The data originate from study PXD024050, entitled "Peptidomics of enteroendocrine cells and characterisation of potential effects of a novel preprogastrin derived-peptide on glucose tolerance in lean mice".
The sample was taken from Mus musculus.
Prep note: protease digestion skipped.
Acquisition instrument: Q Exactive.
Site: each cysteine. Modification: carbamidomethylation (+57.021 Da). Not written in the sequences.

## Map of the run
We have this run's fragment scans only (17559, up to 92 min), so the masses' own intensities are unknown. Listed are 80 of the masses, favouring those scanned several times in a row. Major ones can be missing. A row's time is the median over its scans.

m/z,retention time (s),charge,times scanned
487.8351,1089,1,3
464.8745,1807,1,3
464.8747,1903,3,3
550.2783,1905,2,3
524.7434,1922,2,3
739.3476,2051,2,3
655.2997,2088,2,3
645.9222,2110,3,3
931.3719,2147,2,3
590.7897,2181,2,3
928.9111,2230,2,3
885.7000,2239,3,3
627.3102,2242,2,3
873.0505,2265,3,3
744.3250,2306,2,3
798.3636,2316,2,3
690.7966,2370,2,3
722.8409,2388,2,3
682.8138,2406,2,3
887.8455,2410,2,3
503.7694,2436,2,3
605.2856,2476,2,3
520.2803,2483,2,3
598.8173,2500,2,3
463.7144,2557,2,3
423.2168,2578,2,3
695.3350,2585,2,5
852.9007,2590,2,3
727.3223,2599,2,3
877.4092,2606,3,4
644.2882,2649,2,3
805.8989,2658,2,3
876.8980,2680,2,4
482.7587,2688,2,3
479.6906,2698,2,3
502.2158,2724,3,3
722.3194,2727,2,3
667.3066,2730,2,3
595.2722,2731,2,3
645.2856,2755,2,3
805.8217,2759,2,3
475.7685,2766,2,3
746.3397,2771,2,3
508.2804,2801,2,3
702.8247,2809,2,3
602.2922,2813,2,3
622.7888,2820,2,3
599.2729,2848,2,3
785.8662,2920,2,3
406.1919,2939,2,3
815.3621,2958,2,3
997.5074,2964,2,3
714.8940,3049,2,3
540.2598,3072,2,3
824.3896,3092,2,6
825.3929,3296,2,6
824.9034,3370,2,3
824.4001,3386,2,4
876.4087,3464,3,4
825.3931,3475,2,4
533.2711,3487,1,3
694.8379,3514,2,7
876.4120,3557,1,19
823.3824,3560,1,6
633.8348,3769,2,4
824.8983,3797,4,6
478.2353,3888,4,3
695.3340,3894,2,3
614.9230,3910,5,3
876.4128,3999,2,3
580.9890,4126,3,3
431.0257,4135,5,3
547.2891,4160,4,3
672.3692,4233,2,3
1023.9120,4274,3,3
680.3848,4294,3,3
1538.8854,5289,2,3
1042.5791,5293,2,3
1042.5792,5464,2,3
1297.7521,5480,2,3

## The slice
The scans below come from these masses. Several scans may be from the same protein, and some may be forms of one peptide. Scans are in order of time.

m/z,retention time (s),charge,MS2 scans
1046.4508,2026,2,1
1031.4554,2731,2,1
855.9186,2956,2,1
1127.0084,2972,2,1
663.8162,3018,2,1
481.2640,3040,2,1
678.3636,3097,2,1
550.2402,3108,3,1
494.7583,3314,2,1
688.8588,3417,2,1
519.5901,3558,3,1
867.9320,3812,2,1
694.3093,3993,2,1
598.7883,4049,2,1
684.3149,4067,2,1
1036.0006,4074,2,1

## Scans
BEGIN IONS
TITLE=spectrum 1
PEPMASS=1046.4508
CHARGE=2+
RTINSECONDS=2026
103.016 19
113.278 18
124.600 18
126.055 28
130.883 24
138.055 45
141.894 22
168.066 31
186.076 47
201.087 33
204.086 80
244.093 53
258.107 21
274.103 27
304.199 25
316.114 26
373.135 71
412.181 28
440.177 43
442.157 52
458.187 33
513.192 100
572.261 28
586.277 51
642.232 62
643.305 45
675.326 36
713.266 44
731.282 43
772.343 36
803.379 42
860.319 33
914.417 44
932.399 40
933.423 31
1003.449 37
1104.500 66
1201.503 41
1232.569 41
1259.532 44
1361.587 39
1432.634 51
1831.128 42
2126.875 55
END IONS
Annotation:
244.093,int GEG
258.107,int EGA
274.103,b3
316.114,int DEA
442.157,b5-H2O
513.192,b6-H2O
642.232,b7-H2O
675.326,y7
713.266,b8-H2O
731.282,b8
772.343,y17-H2O++
803.379,y9
860.319,b9
914.417,y10-H2O
1003.449,y11
1104.500,y12
1232.569,y14
1361.587,y15
1432.634,y16
Rank 1: ESGEGAEAEGATAEGAKDEAAAA (very likely)
Source protein: Myristoylated alanine-rich C-kinase substrate (Marcks, P26645)

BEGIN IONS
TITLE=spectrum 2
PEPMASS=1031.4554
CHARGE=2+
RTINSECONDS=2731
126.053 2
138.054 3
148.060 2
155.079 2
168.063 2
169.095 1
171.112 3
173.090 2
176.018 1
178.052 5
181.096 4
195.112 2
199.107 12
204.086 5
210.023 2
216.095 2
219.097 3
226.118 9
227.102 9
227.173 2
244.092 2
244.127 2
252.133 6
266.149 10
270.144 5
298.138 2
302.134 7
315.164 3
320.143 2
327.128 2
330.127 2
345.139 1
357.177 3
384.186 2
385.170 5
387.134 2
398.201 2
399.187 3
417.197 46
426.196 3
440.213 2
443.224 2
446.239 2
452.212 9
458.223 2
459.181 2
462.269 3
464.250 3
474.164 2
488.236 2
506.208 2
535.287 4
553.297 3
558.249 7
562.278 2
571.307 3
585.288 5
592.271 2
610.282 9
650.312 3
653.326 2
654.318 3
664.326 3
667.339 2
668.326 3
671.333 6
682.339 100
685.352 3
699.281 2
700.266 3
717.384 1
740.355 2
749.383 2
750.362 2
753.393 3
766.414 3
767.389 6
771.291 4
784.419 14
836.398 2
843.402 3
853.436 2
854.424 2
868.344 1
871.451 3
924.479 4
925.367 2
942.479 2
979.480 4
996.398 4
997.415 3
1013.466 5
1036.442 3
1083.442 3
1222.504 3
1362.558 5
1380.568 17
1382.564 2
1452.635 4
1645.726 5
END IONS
Annotation:
148.060,y1
171.112,int PT-CO
181.096,int PT-H2O
195.112,int PP
199.107,int PT
219.097,y2
226.118,int PQ
227.102,int PE
252.133,int APT-H2O
266.149,int APP
270.144,int APT
298.138,int PEA
302.134,y3-H2O
320.143,y3
357.177,a4
385.170,b4
387.134,int PEC
399.187,y4-H2O
417.197,y4
452.212,int PEPQ
464.250,int PPAPT
474.164,int PECS
488.236,y5
535.287,int PPAPTA
585.288,y6
592.271,b6-H2O
610.282,b6
664.326,y7-H2O
682.339,y7
979.480,y10
996.398,b9
1083.442,b10
1362.558,b13-H2O
1380.568,b13
1452.635,y14
1645.726,b16
Rank 1: ASPEPQPECSPEAPPAPTAE (near certain)
Source protein: Myristoylated alanine-rich C-kinase substrate (Marcks, P26645)

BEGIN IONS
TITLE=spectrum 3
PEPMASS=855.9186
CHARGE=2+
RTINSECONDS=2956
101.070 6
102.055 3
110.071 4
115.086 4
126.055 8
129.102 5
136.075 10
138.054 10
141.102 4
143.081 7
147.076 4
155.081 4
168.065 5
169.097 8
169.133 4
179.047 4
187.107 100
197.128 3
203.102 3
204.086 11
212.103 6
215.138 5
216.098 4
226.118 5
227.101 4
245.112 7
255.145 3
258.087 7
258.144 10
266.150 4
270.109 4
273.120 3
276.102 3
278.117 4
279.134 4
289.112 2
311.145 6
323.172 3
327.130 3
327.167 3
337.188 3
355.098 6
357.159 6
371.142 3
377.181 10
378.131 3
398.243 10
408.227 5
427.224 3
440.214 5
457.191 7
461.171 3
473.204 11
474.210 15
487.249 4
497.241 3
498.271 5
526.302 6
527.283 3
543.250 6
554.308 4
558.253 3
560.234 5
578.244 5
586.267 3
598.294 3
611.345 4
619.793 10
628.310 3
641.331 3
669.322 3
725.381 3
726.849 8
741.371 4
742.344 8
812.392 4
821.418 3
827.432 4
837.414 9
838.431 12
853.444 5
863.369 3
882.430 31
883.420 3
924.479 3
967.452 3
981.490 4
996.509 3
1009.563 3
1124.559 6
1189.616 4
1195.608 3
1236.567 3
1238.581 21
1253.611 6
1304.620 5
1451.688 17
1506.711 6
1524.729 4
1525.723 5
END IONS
Annotation:
101.070,Imm-Q
102.055,Imm-E
115.086,a2
143.081,b2
169.097,y2-H2O
187.107,y2
216.098,int GSA
226.118,int PGA
258.144,y3
327.167,y4-H2O
497.241,b6
598.294,b12++
883.420,b9
996.509,b10
1124.559,b11
1195.608,b12
1506.711,b16-H2O
1524.729,b16
1525.723,b16 iso1
Rank 1: AAEPGAKEELQANGSAPA (very likely)
Source protein: Myristoylated alanine-rich C-kinase substrate (Marcks, P26645)

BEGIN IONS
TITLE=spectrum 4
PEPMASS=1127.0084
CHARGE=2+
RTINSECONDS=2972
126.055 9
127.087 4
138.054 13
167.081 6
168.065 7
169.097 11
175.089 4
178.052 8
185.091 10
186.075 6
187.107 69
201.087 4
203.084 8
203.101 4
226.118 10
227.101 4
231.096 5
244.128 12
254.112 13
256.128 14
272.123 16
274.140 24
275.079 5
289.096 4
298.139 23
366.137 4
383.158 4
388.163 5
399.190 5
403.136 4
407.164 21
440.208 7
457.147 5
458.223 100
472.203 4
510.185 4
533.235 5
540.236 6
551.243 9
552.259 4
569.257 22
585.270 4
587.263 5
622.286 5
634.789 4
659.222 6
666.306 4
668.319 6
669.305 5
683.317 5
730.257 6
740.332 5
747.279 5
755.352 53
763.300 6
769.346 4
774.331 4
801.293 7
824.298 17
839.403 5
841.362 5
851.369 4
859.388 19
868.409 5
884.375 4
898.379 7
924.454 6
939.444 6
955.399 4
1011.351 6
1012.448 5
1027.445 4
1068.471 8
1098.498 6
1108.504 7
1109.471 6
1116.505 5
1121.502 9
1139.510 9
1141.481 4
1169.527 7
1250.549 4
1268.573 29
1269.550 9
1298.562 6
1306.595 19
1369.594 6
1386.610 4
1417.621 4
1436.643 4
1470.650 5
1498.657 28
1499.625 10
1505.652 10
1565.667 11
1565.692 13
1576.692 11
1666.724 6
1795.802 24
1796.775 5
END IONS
Annotation:
169.097,y2-H2O
187.107,y2
203.101,a2
226.118,int PGA
231.096,b2
254.112,int EAA-H2O
256.128,y3-H2O
272.123,int EAA
274.140,y3
298.139,int AEP
440.208,y5-H2O
458.223,y5
569.257,y6-H2O
585.270,b13++
587.263,y6
755.352,y8
1098.498,b12
1169.527,b13
1298.562,b14
1369.594,b15
1498.657,b16
1666.724,b18
1795.802,b19
Rank 1: TEPGAGAADKEAAEAEPAEPSSPA (very likely)
Source protein: Myristoylated alanine-rich C-kinase substrate (Marcks, P26645)

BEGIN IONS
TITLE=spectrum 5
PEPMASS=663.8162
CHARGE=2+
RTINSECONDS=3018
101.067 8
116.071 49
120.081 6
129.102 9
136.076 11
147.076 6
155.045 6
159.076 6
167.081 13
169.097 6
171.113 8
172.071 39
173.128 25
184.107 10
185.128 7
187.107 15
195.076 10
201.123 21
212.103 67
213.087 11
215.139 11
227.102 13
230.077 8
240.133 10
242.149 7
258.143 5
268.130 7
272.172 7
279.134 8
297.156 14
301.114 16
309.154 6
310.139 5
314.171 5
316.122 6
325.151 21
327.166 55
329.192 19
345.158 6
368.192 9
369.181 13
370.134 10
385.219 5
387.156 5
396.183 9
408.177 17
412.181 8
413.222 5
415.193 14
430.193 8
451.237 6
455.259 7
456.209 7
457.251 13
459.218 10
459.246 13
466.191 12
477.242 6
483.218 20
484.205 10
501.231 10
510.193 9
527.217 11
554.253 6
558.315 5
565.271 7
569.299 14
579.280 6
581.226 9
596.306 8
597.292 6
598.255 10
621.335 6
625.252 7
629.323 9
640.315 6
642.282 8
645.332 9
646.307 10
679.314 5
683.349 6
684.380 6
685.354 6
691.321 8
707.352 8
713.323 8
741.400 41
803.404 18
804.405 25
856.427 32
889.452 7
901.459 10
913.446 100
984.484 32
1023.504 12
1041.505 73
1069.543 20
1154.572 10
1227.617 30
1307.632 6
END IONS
Annotation:
116.071,y1
173.128,a2
201.123,b2
212.103,y2-H2O
213.087,y2-NH3
242.149,int LAG
297.156,b3-H2O
301.114,int NDA
309.154,y3-H2O
310.139,y3-NH3
316.122,int GSGN
327.166,y3
412.181,b4-H2O
430.193,b4
483.218,b5-H2O
484.205,b5-NH3
501.231,b5
596.306,b6-H2O
597.292,b6-NH3
625.252,y7-NH3
642.282,y7
685.354,b7
713.323,y8
Rank 1: SLNDALAGSGNPNP (near certain)
Source protein: Galectin-3 (Lgals3, P16110)
Another precursor seems to contribute: GNLGAGNGNLQGPR [z=2] - b2 172.071, y2 272.172, y3 329.192, y4 457.251, y6 684.380, y7 741.400

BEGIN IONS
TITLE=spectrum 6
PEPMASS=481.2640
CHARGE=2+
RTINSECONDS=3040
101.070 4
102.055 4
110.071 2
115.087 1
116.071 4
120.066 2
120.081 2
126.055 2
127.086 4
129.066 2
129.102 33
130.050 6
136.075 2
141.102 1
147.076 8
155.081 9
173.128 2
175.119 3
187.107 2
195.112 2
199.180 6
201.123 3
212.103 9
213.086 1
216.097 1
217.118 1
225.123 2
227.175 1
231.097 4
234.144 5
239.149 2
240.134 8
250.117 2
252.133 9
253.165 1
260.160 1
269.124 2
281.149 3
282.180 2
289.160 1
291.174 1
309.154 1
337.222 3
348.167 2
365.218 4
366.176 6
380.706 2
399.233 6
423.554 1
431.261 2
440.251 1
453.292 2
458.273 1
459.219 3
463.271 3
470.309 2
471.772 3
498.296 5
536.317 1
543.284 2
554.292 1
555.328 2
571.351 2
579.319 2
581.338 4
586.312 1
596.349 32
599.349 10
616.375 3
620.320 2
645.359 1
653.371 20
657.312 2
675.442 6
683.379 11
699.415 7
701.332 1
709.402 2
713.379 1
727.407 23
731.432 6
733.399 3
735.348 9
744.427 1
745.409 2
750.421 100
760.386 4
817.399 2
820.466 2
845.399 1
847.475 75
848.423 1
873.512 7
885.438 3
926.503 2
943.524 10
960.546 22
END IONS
Annotation:
127.086,int GP-CO
155.081,int GP
175.119,y1
195.112,int PP
212.103,b3
252.133,int GPP
289.160,y2
309.154,b4
348.167,b5-H2O
365.218,int GPPI
366.176,b5
579.319,y5-NH3
596.349,y5
653.371,y6
733.399,y7-NH3
750.421,y7
847.475,y8
Rank 1: GGPPGPPINR (very likely)
Source protein: Eukaryotic translation initiation factor 4 gamma 1 (Eif4g1, Q6NZJ6)

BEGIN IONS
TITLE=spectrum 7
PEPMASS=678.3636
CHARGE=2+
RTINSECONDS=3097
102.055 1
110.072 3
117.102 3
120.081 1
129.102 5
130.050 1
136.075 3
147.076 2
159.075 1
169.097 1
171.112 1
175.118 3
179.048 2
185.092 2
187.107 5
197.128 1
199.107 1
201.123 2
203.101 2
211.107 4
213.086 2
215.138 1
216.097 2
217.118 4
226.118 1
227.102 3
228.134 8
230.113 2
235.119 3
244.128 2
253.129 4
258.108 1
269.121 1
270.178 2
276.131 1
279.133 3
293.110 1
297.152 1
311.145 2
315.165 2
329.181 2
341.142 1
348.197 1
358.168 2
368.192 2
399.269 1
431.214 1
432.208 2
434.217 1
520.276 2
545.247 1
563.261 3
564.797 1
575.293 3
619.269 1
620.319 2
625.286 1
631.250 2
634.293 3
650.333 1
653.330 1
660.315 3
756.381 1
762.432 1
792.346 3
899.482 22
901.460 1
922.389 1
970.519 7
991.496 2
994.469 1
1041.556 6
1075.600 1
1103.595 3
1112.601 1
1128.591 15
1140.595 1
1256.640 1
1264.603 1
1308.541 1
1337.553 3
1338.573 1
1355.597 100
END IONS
Annotation:
110.072,Imm-H
211.107,b2-NH3
226.118,int GPA
228.134,b2
230.113,int SAA
235.119,y2-H2O
253.129,y2
297.152,b3-H2O
315.165,b3
368.192,b4-H2O
564.797,y12++
575.293,y6
620.319,y13-NH3++
899.482,y9
970.519,y10
1041.556,y11
1075.600,a12
1103.595,b12
1128.591,y12
1256.640,y13
Rank 1: VQSAAPARPGPAPH (near certain)
Source protein: Eukaryotic translation initiation factor 4 gamma 1 (Eif4g1, Q6NZJ6)

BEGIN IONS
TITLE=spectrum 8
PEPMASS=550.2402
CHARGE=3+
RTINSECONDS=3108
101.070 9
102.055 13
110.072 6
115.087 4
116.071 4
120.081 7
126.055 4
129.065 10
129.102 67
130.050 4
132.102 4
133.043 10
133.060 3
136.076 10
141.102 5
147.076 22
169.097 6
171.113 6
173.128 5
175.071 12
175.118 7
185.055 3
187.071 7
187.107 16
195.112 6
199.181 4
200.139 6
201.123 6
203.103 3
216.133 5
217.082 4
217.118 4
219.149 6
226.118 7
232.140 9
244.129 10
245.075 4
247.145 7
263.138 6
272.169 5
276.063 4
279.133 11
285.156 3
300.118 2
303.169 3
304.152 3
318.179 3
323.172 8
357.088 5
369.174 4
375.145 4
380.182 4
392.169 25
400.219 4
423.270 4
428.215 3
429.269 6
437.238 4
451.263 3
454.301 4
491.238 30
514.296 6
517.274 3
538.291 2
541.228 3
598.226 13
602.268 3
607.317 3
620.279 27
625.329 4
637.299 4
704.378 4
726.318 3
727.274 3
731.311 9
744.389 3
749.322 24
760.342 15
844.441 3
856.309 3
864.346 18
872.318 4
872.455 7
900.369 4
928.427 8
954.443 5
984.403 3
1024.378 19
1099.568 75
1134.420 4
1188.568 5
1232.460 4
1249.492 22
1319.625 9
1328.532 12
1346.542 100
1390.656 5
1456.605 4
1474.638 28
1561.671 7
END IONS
Annotation:
101.070,Imm-Q
102.055,Imm-E
133.043,Imm-C(cam)
147.076,a2
175.071,b2
175.118,y1
195.112,int PP
216.133,int SK
217.082,int DE-CO
226.118,int PQ
232.140,y2
245.075,int DE
276.063,int CD
285.156,b3-H2O
303.169,b3
323.172,int PPQ
375.145,y3-NH3
392.169,y3
400.219,b4
451.263,int KPPQ
491.238,y4
598.226,int PPQCD
602.268,y5-H2O
607.317,b6-H2O
620.279,y5
625.329,b6
727.274,int PPQCDE
731.311,y6-H2O
749.322,y6
864.346,y7
1024.378,y8
1134.420,y9-H2O
1232.460,y10-NH3
1249.492,y10
1328.532,y11-H2O
1346.542,y11
1474.638,y12
1561.671,y13
Rank 1: SSKPPQCDEEVCGR (near certain)
Source protein: Prostamide/prostaglandin F synthase (Prxl2b, Q9DB60)

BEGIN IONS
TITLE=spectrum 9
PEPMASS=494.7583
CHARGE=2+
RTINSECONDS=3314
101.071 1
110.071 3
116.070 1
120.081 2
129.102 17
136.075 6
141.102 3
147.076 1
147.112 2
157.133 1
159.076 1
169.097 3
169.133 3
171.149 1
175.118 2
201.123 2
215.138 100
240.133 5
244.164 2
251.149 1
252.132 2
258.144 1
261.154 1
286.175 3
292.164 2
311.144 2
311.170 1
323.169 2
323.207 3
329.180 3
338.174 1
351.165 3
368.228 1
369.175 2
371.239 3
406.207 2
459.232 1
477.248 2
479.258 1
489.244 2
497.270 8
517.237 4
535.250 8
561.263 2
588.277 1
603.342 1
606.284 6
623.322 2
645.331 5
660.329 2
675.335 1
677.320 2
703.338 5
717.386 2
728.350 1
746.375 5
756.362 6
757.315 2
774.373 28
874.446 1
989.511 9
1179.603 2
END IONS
Annotation: no ion series assigned
Rank 1: unassigned

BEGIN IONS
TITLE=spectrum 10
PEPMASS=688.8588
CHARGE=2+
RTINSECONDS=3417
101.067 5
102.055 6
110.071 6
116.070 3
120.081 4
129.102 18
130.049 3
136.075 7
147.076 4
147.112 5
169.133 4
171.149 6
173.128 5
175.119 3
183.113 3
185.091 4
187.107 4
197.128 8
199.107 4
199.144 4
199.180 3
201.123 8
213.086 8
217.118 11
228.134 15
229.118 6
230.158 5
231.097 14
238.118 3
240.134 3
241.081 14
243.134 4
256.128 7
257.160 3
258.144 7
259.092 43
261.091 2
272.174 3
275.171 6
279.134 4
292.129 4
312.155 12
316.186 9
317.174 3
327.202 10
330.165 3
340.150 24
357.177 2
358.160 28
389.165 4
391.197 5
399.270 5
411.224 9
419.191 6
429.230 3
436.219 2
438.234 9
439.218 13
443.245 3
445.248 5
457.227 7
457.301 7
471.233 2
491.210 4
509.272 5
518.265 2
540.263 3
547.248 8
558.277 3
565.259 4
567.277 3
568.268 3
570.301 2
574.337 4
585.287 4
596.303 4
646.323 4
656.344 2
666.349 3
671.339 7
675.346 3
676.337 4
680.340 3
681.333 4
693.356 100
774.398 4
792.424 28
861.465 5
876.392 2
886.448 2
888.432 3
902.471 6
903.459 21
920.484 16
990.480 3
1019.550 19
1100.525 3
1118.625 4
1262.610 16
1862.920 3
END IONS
Annotation:
102.055,a1
129.102,y1-H2O
136.075,Imm-Y
147.112,y1
169.133,int VP-CO
171.149,int VV-CO
185.091,int PS
197.128,int VP
199.144,int VV
201.123,int EV-CO
228.134,int VQ
229.118,int EV
231.097,a2
238.118,int PSA-H2O
241.081,b2-H2O
256.128,int PSA
257.160,y2-H2O
258.144,y2-NH3
259.092,b2
275.171,y2
292.129,int YQ
327.202,int VVQ
330.165,a3
340.150,b3-H2O
358.160,b3
419.191,int PSAY
438.234,y3
439.218,b4-H2O
457.227,b4
509.272,y4
547.248,int PSAYQ
567.277,b5-H2O
585.287,b5
596.303,y5
666.349,b6-H2O
675.346,y6-H2O
680.340,p-NH3++
693.356,y6
792.424,y7
902.471,y8-H2O
903.459,y8-NH3
920.484,y8
1019.550,y9
1118.625,y10
Rank 1: EEVVQVPSAYQK (near certain)
Source protein: Src substrate cortactin (Cttn, Q60598)

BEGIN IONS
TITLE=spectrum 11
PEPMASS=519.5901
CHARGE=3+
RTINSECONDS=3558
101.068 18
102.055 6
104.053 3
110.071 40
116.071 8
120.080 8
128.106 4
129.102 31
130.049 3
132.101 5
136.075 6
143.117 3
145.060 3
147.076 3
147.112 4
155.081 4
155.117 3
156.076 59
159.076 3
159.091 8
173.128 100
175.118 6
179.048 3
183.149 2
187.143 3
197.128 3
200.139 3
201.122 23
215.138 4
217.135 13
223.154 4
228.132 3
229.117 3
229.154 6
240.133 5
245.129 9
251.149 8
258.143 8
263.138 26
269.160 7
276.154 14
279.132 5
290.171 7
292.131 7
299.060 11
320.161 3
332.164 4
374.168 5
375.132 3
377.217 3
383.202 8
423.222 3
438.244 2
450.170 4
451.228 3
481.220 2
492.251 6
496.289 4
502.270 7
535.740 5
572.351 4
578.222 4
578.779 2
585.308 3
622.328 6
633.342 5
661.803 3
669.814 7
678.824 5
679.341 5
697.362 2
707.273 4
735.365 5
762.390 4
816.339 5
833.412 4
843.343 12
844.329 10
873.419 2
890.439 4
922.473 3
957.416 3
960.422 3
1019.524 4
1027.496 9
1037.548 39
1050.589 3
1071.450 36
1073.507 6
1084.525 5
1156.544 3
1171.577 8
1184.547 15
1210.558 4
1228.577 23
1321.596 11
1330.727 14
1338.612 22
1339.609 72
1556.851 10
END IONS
Annotation:
102.055,Imm-E
110.071,Imm-H
145.060,int GS
156.076,y1
173.128,a2
200.139,int VQ-CO
201.122,b2
228.132,int VQ
240.133,y4-NH3++
251.149,y2-H2O
269.160,y2
383.202,y3
496.289,y4
578.779,b11-H2O++
633.342,y5
669.814,y12-H2O++
678.824,y12++
762.390,y6
873.419,y7-NH3
890.439,y7
1027.496,y8
1084.525,y9
1156.544,b11-H2O
1171.577,y10
1210.558,y11-H2O
1228.577,y11
1338.612,y12-H2O
1339.609,y12-NH3
Rank 1: TVQGSGHQEHINIH (near certain)
Source protein: Src substrate cortactin (Cttn, Q60598)

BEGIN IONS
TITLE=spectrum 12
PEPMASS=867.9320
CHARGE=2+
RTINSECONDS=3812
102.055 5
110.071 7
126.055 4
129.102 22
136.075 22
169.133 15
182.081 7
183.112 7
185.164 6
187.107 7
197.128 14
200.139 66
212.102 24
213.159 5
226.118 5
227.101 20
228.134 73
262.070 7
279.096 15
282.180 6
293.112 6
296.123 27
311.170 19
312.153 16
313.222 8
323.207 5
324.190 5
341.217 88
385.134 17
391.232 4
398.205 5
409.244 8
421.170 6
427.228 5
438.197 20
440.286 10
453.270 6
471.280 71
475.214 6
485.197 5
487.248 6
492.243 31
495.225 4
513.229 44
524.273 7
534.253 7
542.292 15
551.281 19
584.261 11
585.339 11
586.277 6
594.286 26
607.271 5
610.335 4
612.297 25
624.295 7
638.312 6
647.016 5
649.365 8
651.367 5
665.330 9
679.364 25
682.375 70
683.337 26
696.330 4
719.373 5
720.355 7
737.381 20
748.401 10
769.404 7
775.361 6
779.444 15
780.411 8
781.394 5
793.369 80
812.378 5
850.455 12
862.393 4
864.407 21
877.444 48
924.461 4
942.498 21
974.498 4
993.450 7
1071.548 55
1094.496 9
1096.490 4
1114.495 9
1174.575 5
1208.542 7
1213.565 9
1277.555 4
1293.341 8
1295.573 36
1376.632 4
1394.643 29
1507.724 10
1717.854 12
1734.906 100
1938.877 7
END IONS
Annotation:
102.055,Imm-E
136.075,Imm-Y
182.081,y1
200.139,a2
226.118,int APG
228.134,b2
313.222,a3
323.207,b3-H2O
324.190,b3-NH3
341.217,b3
385.134,int PGDD
391.232,y3-H2O
409.244,y3
440.286,b4
513.229,int PGDDK
524.273,y4
612.297,int PGDDKV
775.361,y7-H2O
793.369,y7
864.407,y8
993.450,y9
1094.496,y10
1208.542,y11
1277.555,y12-H2O
1295.573,y12
1376.632,y13-H2O
1394.643,y13
1507.724,y14
Rank 1: NLIVSNTEAPGDDKVY (near certain)
Source protein: Desmocollin-2 (Dsc2, P55292)

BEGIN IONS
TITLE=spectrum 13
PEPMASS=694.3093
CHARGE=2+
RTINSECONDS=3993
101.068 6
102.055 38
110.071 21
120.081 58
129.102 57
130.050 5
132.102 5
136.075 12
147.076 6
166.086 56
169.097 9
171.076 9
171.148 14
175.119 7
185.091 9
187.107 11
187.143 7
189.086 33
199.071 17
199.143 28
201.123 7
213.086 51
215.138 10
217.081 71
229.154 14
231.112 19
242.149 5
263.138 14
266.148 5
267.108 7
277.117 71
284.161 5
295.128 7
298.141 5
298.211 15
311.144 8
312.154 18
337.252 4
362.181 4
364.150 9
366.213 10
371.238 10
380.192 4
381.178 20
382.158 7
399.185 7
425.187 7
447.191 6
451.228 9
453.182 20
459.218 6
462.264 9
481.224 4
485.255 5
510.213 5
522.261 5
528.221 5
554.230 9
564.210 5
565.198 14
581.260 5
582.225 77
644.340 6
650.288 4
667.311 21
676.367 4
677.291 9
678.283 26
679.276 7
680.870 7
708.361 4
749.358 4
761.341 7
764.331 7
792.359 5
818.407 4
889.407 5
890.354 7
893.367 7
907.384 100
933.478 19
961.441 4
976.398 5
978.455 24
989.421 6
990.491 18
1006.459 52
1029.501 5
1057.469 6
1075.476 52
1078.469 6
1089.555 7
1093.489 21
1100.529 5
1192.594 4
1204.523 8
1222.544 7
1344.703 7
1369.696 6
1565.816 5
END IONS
Annotation:
102.055,Imm-E
110.071,Imm-H
120.081,Imm-F
166.086,y1
169.097,int VS-H2O
185.091,int PD-CO
187.107,int VS
189.086,int SE-CO
199.071,int SE-H2O
213.086,int PD
217.081,int SE
267.108,int HE
277.117,y2-H2O
295.128,y2
312.154,int PDV
362.181,int HEL-H2O
364.150,y3-H2O
380.192,int HEL
382.158,y3
399.185,int PDVS
425.187,a4
453.182,b4
481.224,y4
554.230,a5
564.210,b5-H2O
565.198,b5-NH3
582.225,b5
677.291,b6-H2O
678.283,b6-NH3
792.359,b7
890.354,b8-NH3
907.384,b8
978.455,a9
989.421,b9-NH3
1006.459,b9
1075.476,b10-H2O
1093.489,b10
1204.523,b11-H2O
Rank 1: NSNHELPDVSEF (near certain)
Source protein: Endoplasmic reticulum membrane protein complex subunit 7 (Emc7, Q9EP72)

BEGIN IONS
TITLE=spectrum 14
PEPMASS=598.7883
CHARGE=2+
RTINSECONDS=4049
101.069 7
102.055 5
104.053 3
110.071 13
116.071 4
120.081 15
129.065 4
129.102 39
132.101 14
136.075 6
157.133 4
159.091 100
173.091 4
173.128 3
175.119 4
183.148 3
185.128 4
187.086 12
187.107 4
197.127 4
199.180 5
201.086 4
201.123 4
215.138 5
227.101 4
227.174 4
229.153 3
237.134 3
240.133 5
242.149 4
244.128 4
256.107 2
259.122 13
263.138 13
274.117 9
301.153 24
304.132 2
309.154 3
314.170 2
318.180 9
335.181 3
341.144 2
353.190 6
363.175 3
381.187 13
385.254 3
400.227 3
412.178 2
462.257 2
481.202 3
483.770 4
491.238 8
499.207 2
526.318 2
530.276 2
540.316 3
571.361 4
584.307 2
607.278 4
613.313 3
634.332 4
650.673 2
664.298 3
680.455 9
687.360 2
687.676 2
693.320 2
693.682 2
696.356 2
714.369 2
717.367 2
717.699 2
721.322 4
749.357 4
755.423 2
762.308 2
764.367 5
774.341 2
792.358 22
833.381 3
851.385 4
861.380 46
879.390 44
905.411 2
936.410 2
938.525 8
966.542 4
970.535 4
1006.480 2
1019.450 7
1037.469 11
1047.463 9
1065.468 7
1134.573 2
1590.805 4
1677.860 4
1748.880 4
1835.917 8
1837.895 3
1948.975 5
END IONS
Annotation:
101.069,int GA-CO
102.055,Imm-E
110.071,Imm-H
129.065,int GA
129.102,a2
132.101,y1
159.091,Imm-W
227.101,int PE
244.128,b3
256.107,int SW-H2O
274.117,int SW
318.180,y2
341.144,int PEGG
353.190,a4
363.175,b4-H2O
381.187,b4
412.178,int PEGGA
607.278,b6
664.298,b7
721.322,b8
764.367,a9
774.341,b9-H2O
792.358,b9
861.380,b10-H2O
879.390,b10
1037.469,a11
1047.463,b11-H2O
1065.468,b11
Rank 1: VGSHPEGGASWL (near certain)
Source protein: Armadillo repeat-containing protein 1 (Armc1, Q9D7A8)

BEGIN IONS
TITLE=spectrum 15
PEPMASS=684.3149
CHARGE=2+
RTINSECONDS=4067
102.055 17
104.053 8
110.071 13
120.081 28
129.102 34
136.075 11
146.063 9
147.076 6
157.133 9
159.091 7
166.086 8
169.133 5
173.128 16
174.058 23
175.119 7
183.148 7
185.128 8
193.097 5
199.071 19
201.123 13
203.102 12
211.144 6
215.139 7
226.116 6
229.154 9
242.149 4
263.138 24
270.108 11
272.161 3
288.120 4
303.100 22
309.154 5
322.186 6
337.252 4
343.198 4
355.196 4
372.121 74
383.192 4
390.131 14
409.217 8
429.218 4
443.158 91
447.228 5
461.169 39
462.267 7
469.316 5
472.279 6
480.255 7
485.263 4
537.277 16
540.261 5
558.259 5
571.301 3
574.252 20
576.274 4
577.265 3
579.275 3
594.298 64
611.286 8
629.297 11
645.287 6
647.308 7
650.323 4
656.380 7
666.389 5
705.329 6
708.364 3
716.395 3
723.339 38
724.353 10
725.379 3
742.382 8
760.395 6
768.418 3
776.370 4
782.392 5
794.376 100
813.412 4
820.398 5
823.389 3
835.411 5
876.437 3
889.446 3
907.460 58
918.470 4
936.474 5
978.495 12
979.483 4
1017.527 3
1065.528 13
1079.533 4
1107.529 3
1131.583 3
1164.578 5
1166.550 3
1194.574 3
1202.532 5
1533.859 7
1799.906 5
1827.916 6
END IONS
Annotation:
102.055,Imm-E
104.053,Imm-M
120.081,Imm-F
146.063,a1
157.133,int AI-CO
166.086,y1
174.058,b1
185.128,int AI
270.108,int ESA-H2O
272.161,int SAI
288.120,int ESA
303.100,b2
322.186,y2
343.198,int SAIA
372.121,b3-H2O
390.131,b3
409.217,y3
443.158,b4-H2O
461.169,b4
480.255,y4
537.277,y5
574.252,b5
577.265,y6-NH3
594.298,y6
645.287,b6
705.329,y7-H2O
723.339,y7
776.370,y8-H2O
794.376,y8
889.446,y9-H2O
907.460,y9
978.495,y10
1065.528,y11
1194.574,y12
1202.532,b12
Rank 1: [+42.0106]-MESAIAEGGASRF (near certain)
Source protein: Eukaryotic translation initiation factor 4 gamma 2 (Eif4g2, Q62448)

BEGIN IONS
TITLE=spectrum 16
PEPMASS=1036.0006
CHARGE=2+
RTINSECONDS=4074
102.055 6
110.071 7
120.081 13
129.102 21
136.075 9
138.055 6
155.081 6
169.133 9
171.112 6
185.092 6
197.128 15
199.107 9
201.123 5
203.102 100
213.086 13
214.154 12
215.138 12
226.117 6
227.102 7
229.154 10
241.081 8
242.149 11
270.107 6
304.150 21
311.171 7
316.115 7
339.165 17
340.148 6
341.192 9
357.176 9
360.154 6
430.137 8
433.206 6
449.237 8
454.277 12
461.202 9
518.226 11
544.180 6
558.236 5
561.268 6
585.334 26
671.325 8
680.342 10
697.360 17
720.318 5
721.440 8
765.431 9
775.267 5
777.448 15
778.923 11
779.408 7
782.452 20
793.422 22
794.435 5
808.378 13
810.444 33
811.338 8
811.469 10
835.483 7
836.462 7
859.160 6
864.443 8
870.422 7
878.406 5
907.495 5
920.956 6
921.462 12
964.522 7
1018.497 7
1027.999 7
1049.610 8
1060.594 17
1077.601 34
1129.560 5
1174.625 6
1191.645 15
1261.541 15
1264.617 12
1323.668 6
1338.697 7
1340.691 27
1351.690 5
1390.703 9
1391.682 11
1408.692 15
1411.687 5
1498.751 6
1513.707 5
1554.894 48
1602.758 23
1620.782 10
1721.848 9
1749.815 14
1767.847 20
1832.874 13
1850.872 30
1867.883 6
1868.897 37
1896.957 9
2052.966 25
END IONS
Annotation:
120.081,Imm-F
155.081,int PG
171.112,int GI
185.092,y2-H2O
199.107,int TP
203.102,y2
213.086,int DP
214.154,a2
242.149,b2
270.107,int GPD
304.150,y3
339.165,b3-H2O
340.148,b3-NH3
341.192,int PSR
357.176,b3
360.154,int PDF
430.137,int CGPD
433.206,y4-H2O
454.277,int PSRL
461.202,int PDFT
697.360,b6
720.318,y7
782.452,a7
793.422,b7-NH3
810.444,b7
907.495,b8
964.522,b9
1049.610,a10
1077.601,b10
1174.625,b11-NH3
1191.645,b11
1261.541,y12
1391.682,b13-NH3
1408.692,b13
1513.707,y14-NH3
1602.758,b15-H2O
1620.782,b15
1767.847,b16
1850.872,b17-H2O
1868.897,b17
Rank 1: QLDPSRLPGINCGPDFTPS (near certain)
Source protein: Eukaryotic translation initiation factor 4 gamma 1 (Eif4g1, Q6NZJ6)

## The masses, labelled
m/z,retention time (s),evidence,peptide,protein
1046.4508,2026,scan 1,ESGEGAEAEGATAEGAKDEAAAA,Marcks
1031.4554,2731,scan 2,ASPEPQPECSPEAPPAPTAE,Marcks
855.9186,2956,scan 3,AAEPGAKEELQANGSAPA,Marcks
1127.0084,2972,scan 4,TEPGAGAADKEAAEAEPAEPSSPA,Marcks
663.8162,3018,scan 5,SLNDALAGSGNPNP,Lgals3
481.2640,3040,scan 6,GGPPGPPINR,Eif4g1
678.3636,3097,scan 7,VQSAAPARPGPAPH,Eif4g1
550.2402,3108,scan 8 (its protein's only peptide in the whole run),SSKPPQCDEEVCGR,Prxl2b (rests on one peptide)
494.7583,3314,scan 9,not assigned,-
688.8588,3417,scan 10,EEVVQVPSAYQK,Cttn
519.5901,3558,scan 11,TVQGSGHQEHINIH,Cttn
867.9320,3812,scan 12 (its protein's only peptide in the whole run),NLIVSNTEAPGDDKVY,Dsc2 (rests on one peptide)
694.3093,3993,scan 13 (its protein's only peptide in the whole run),NSNHELPDVSEF,Emc7 (rests on one peptide)
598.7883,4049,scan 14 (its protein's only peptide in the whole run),VGSHPEGGASWL,Armc1 (rests on one peptide)
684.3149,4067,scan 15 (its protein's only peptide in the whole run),[+42.0106]-MESAIAEGGASRF,Eif4g2 (rests on one peptide)
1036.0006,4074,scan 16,QLDPSRLPGINCGPDFTPS,Eif4g1

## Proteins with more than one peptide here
- Scans 1, 2, 3 and 4: 4 peptides of Myristoylated alanine-rich C-kinase substrate (Marcks, P26645). These scans cover residues 49-66, 92-115, 170-192 and 290-309 of its 309 residues.
- Scans 6, 7 and 16: 3 peptides of Eukaryotic translation initiation factor 4 gamma 1 (Eif4g1, Q6NZJ6). These scans cover residues 73-86, 655-673 and 1037-1046 of its 1600 residues.
- Scans 10 and 11: 2 peptides of Src substrate cortactin (Cttn, Q60598). These scans cover residues 43-56 and 325-336 of its 546 residues.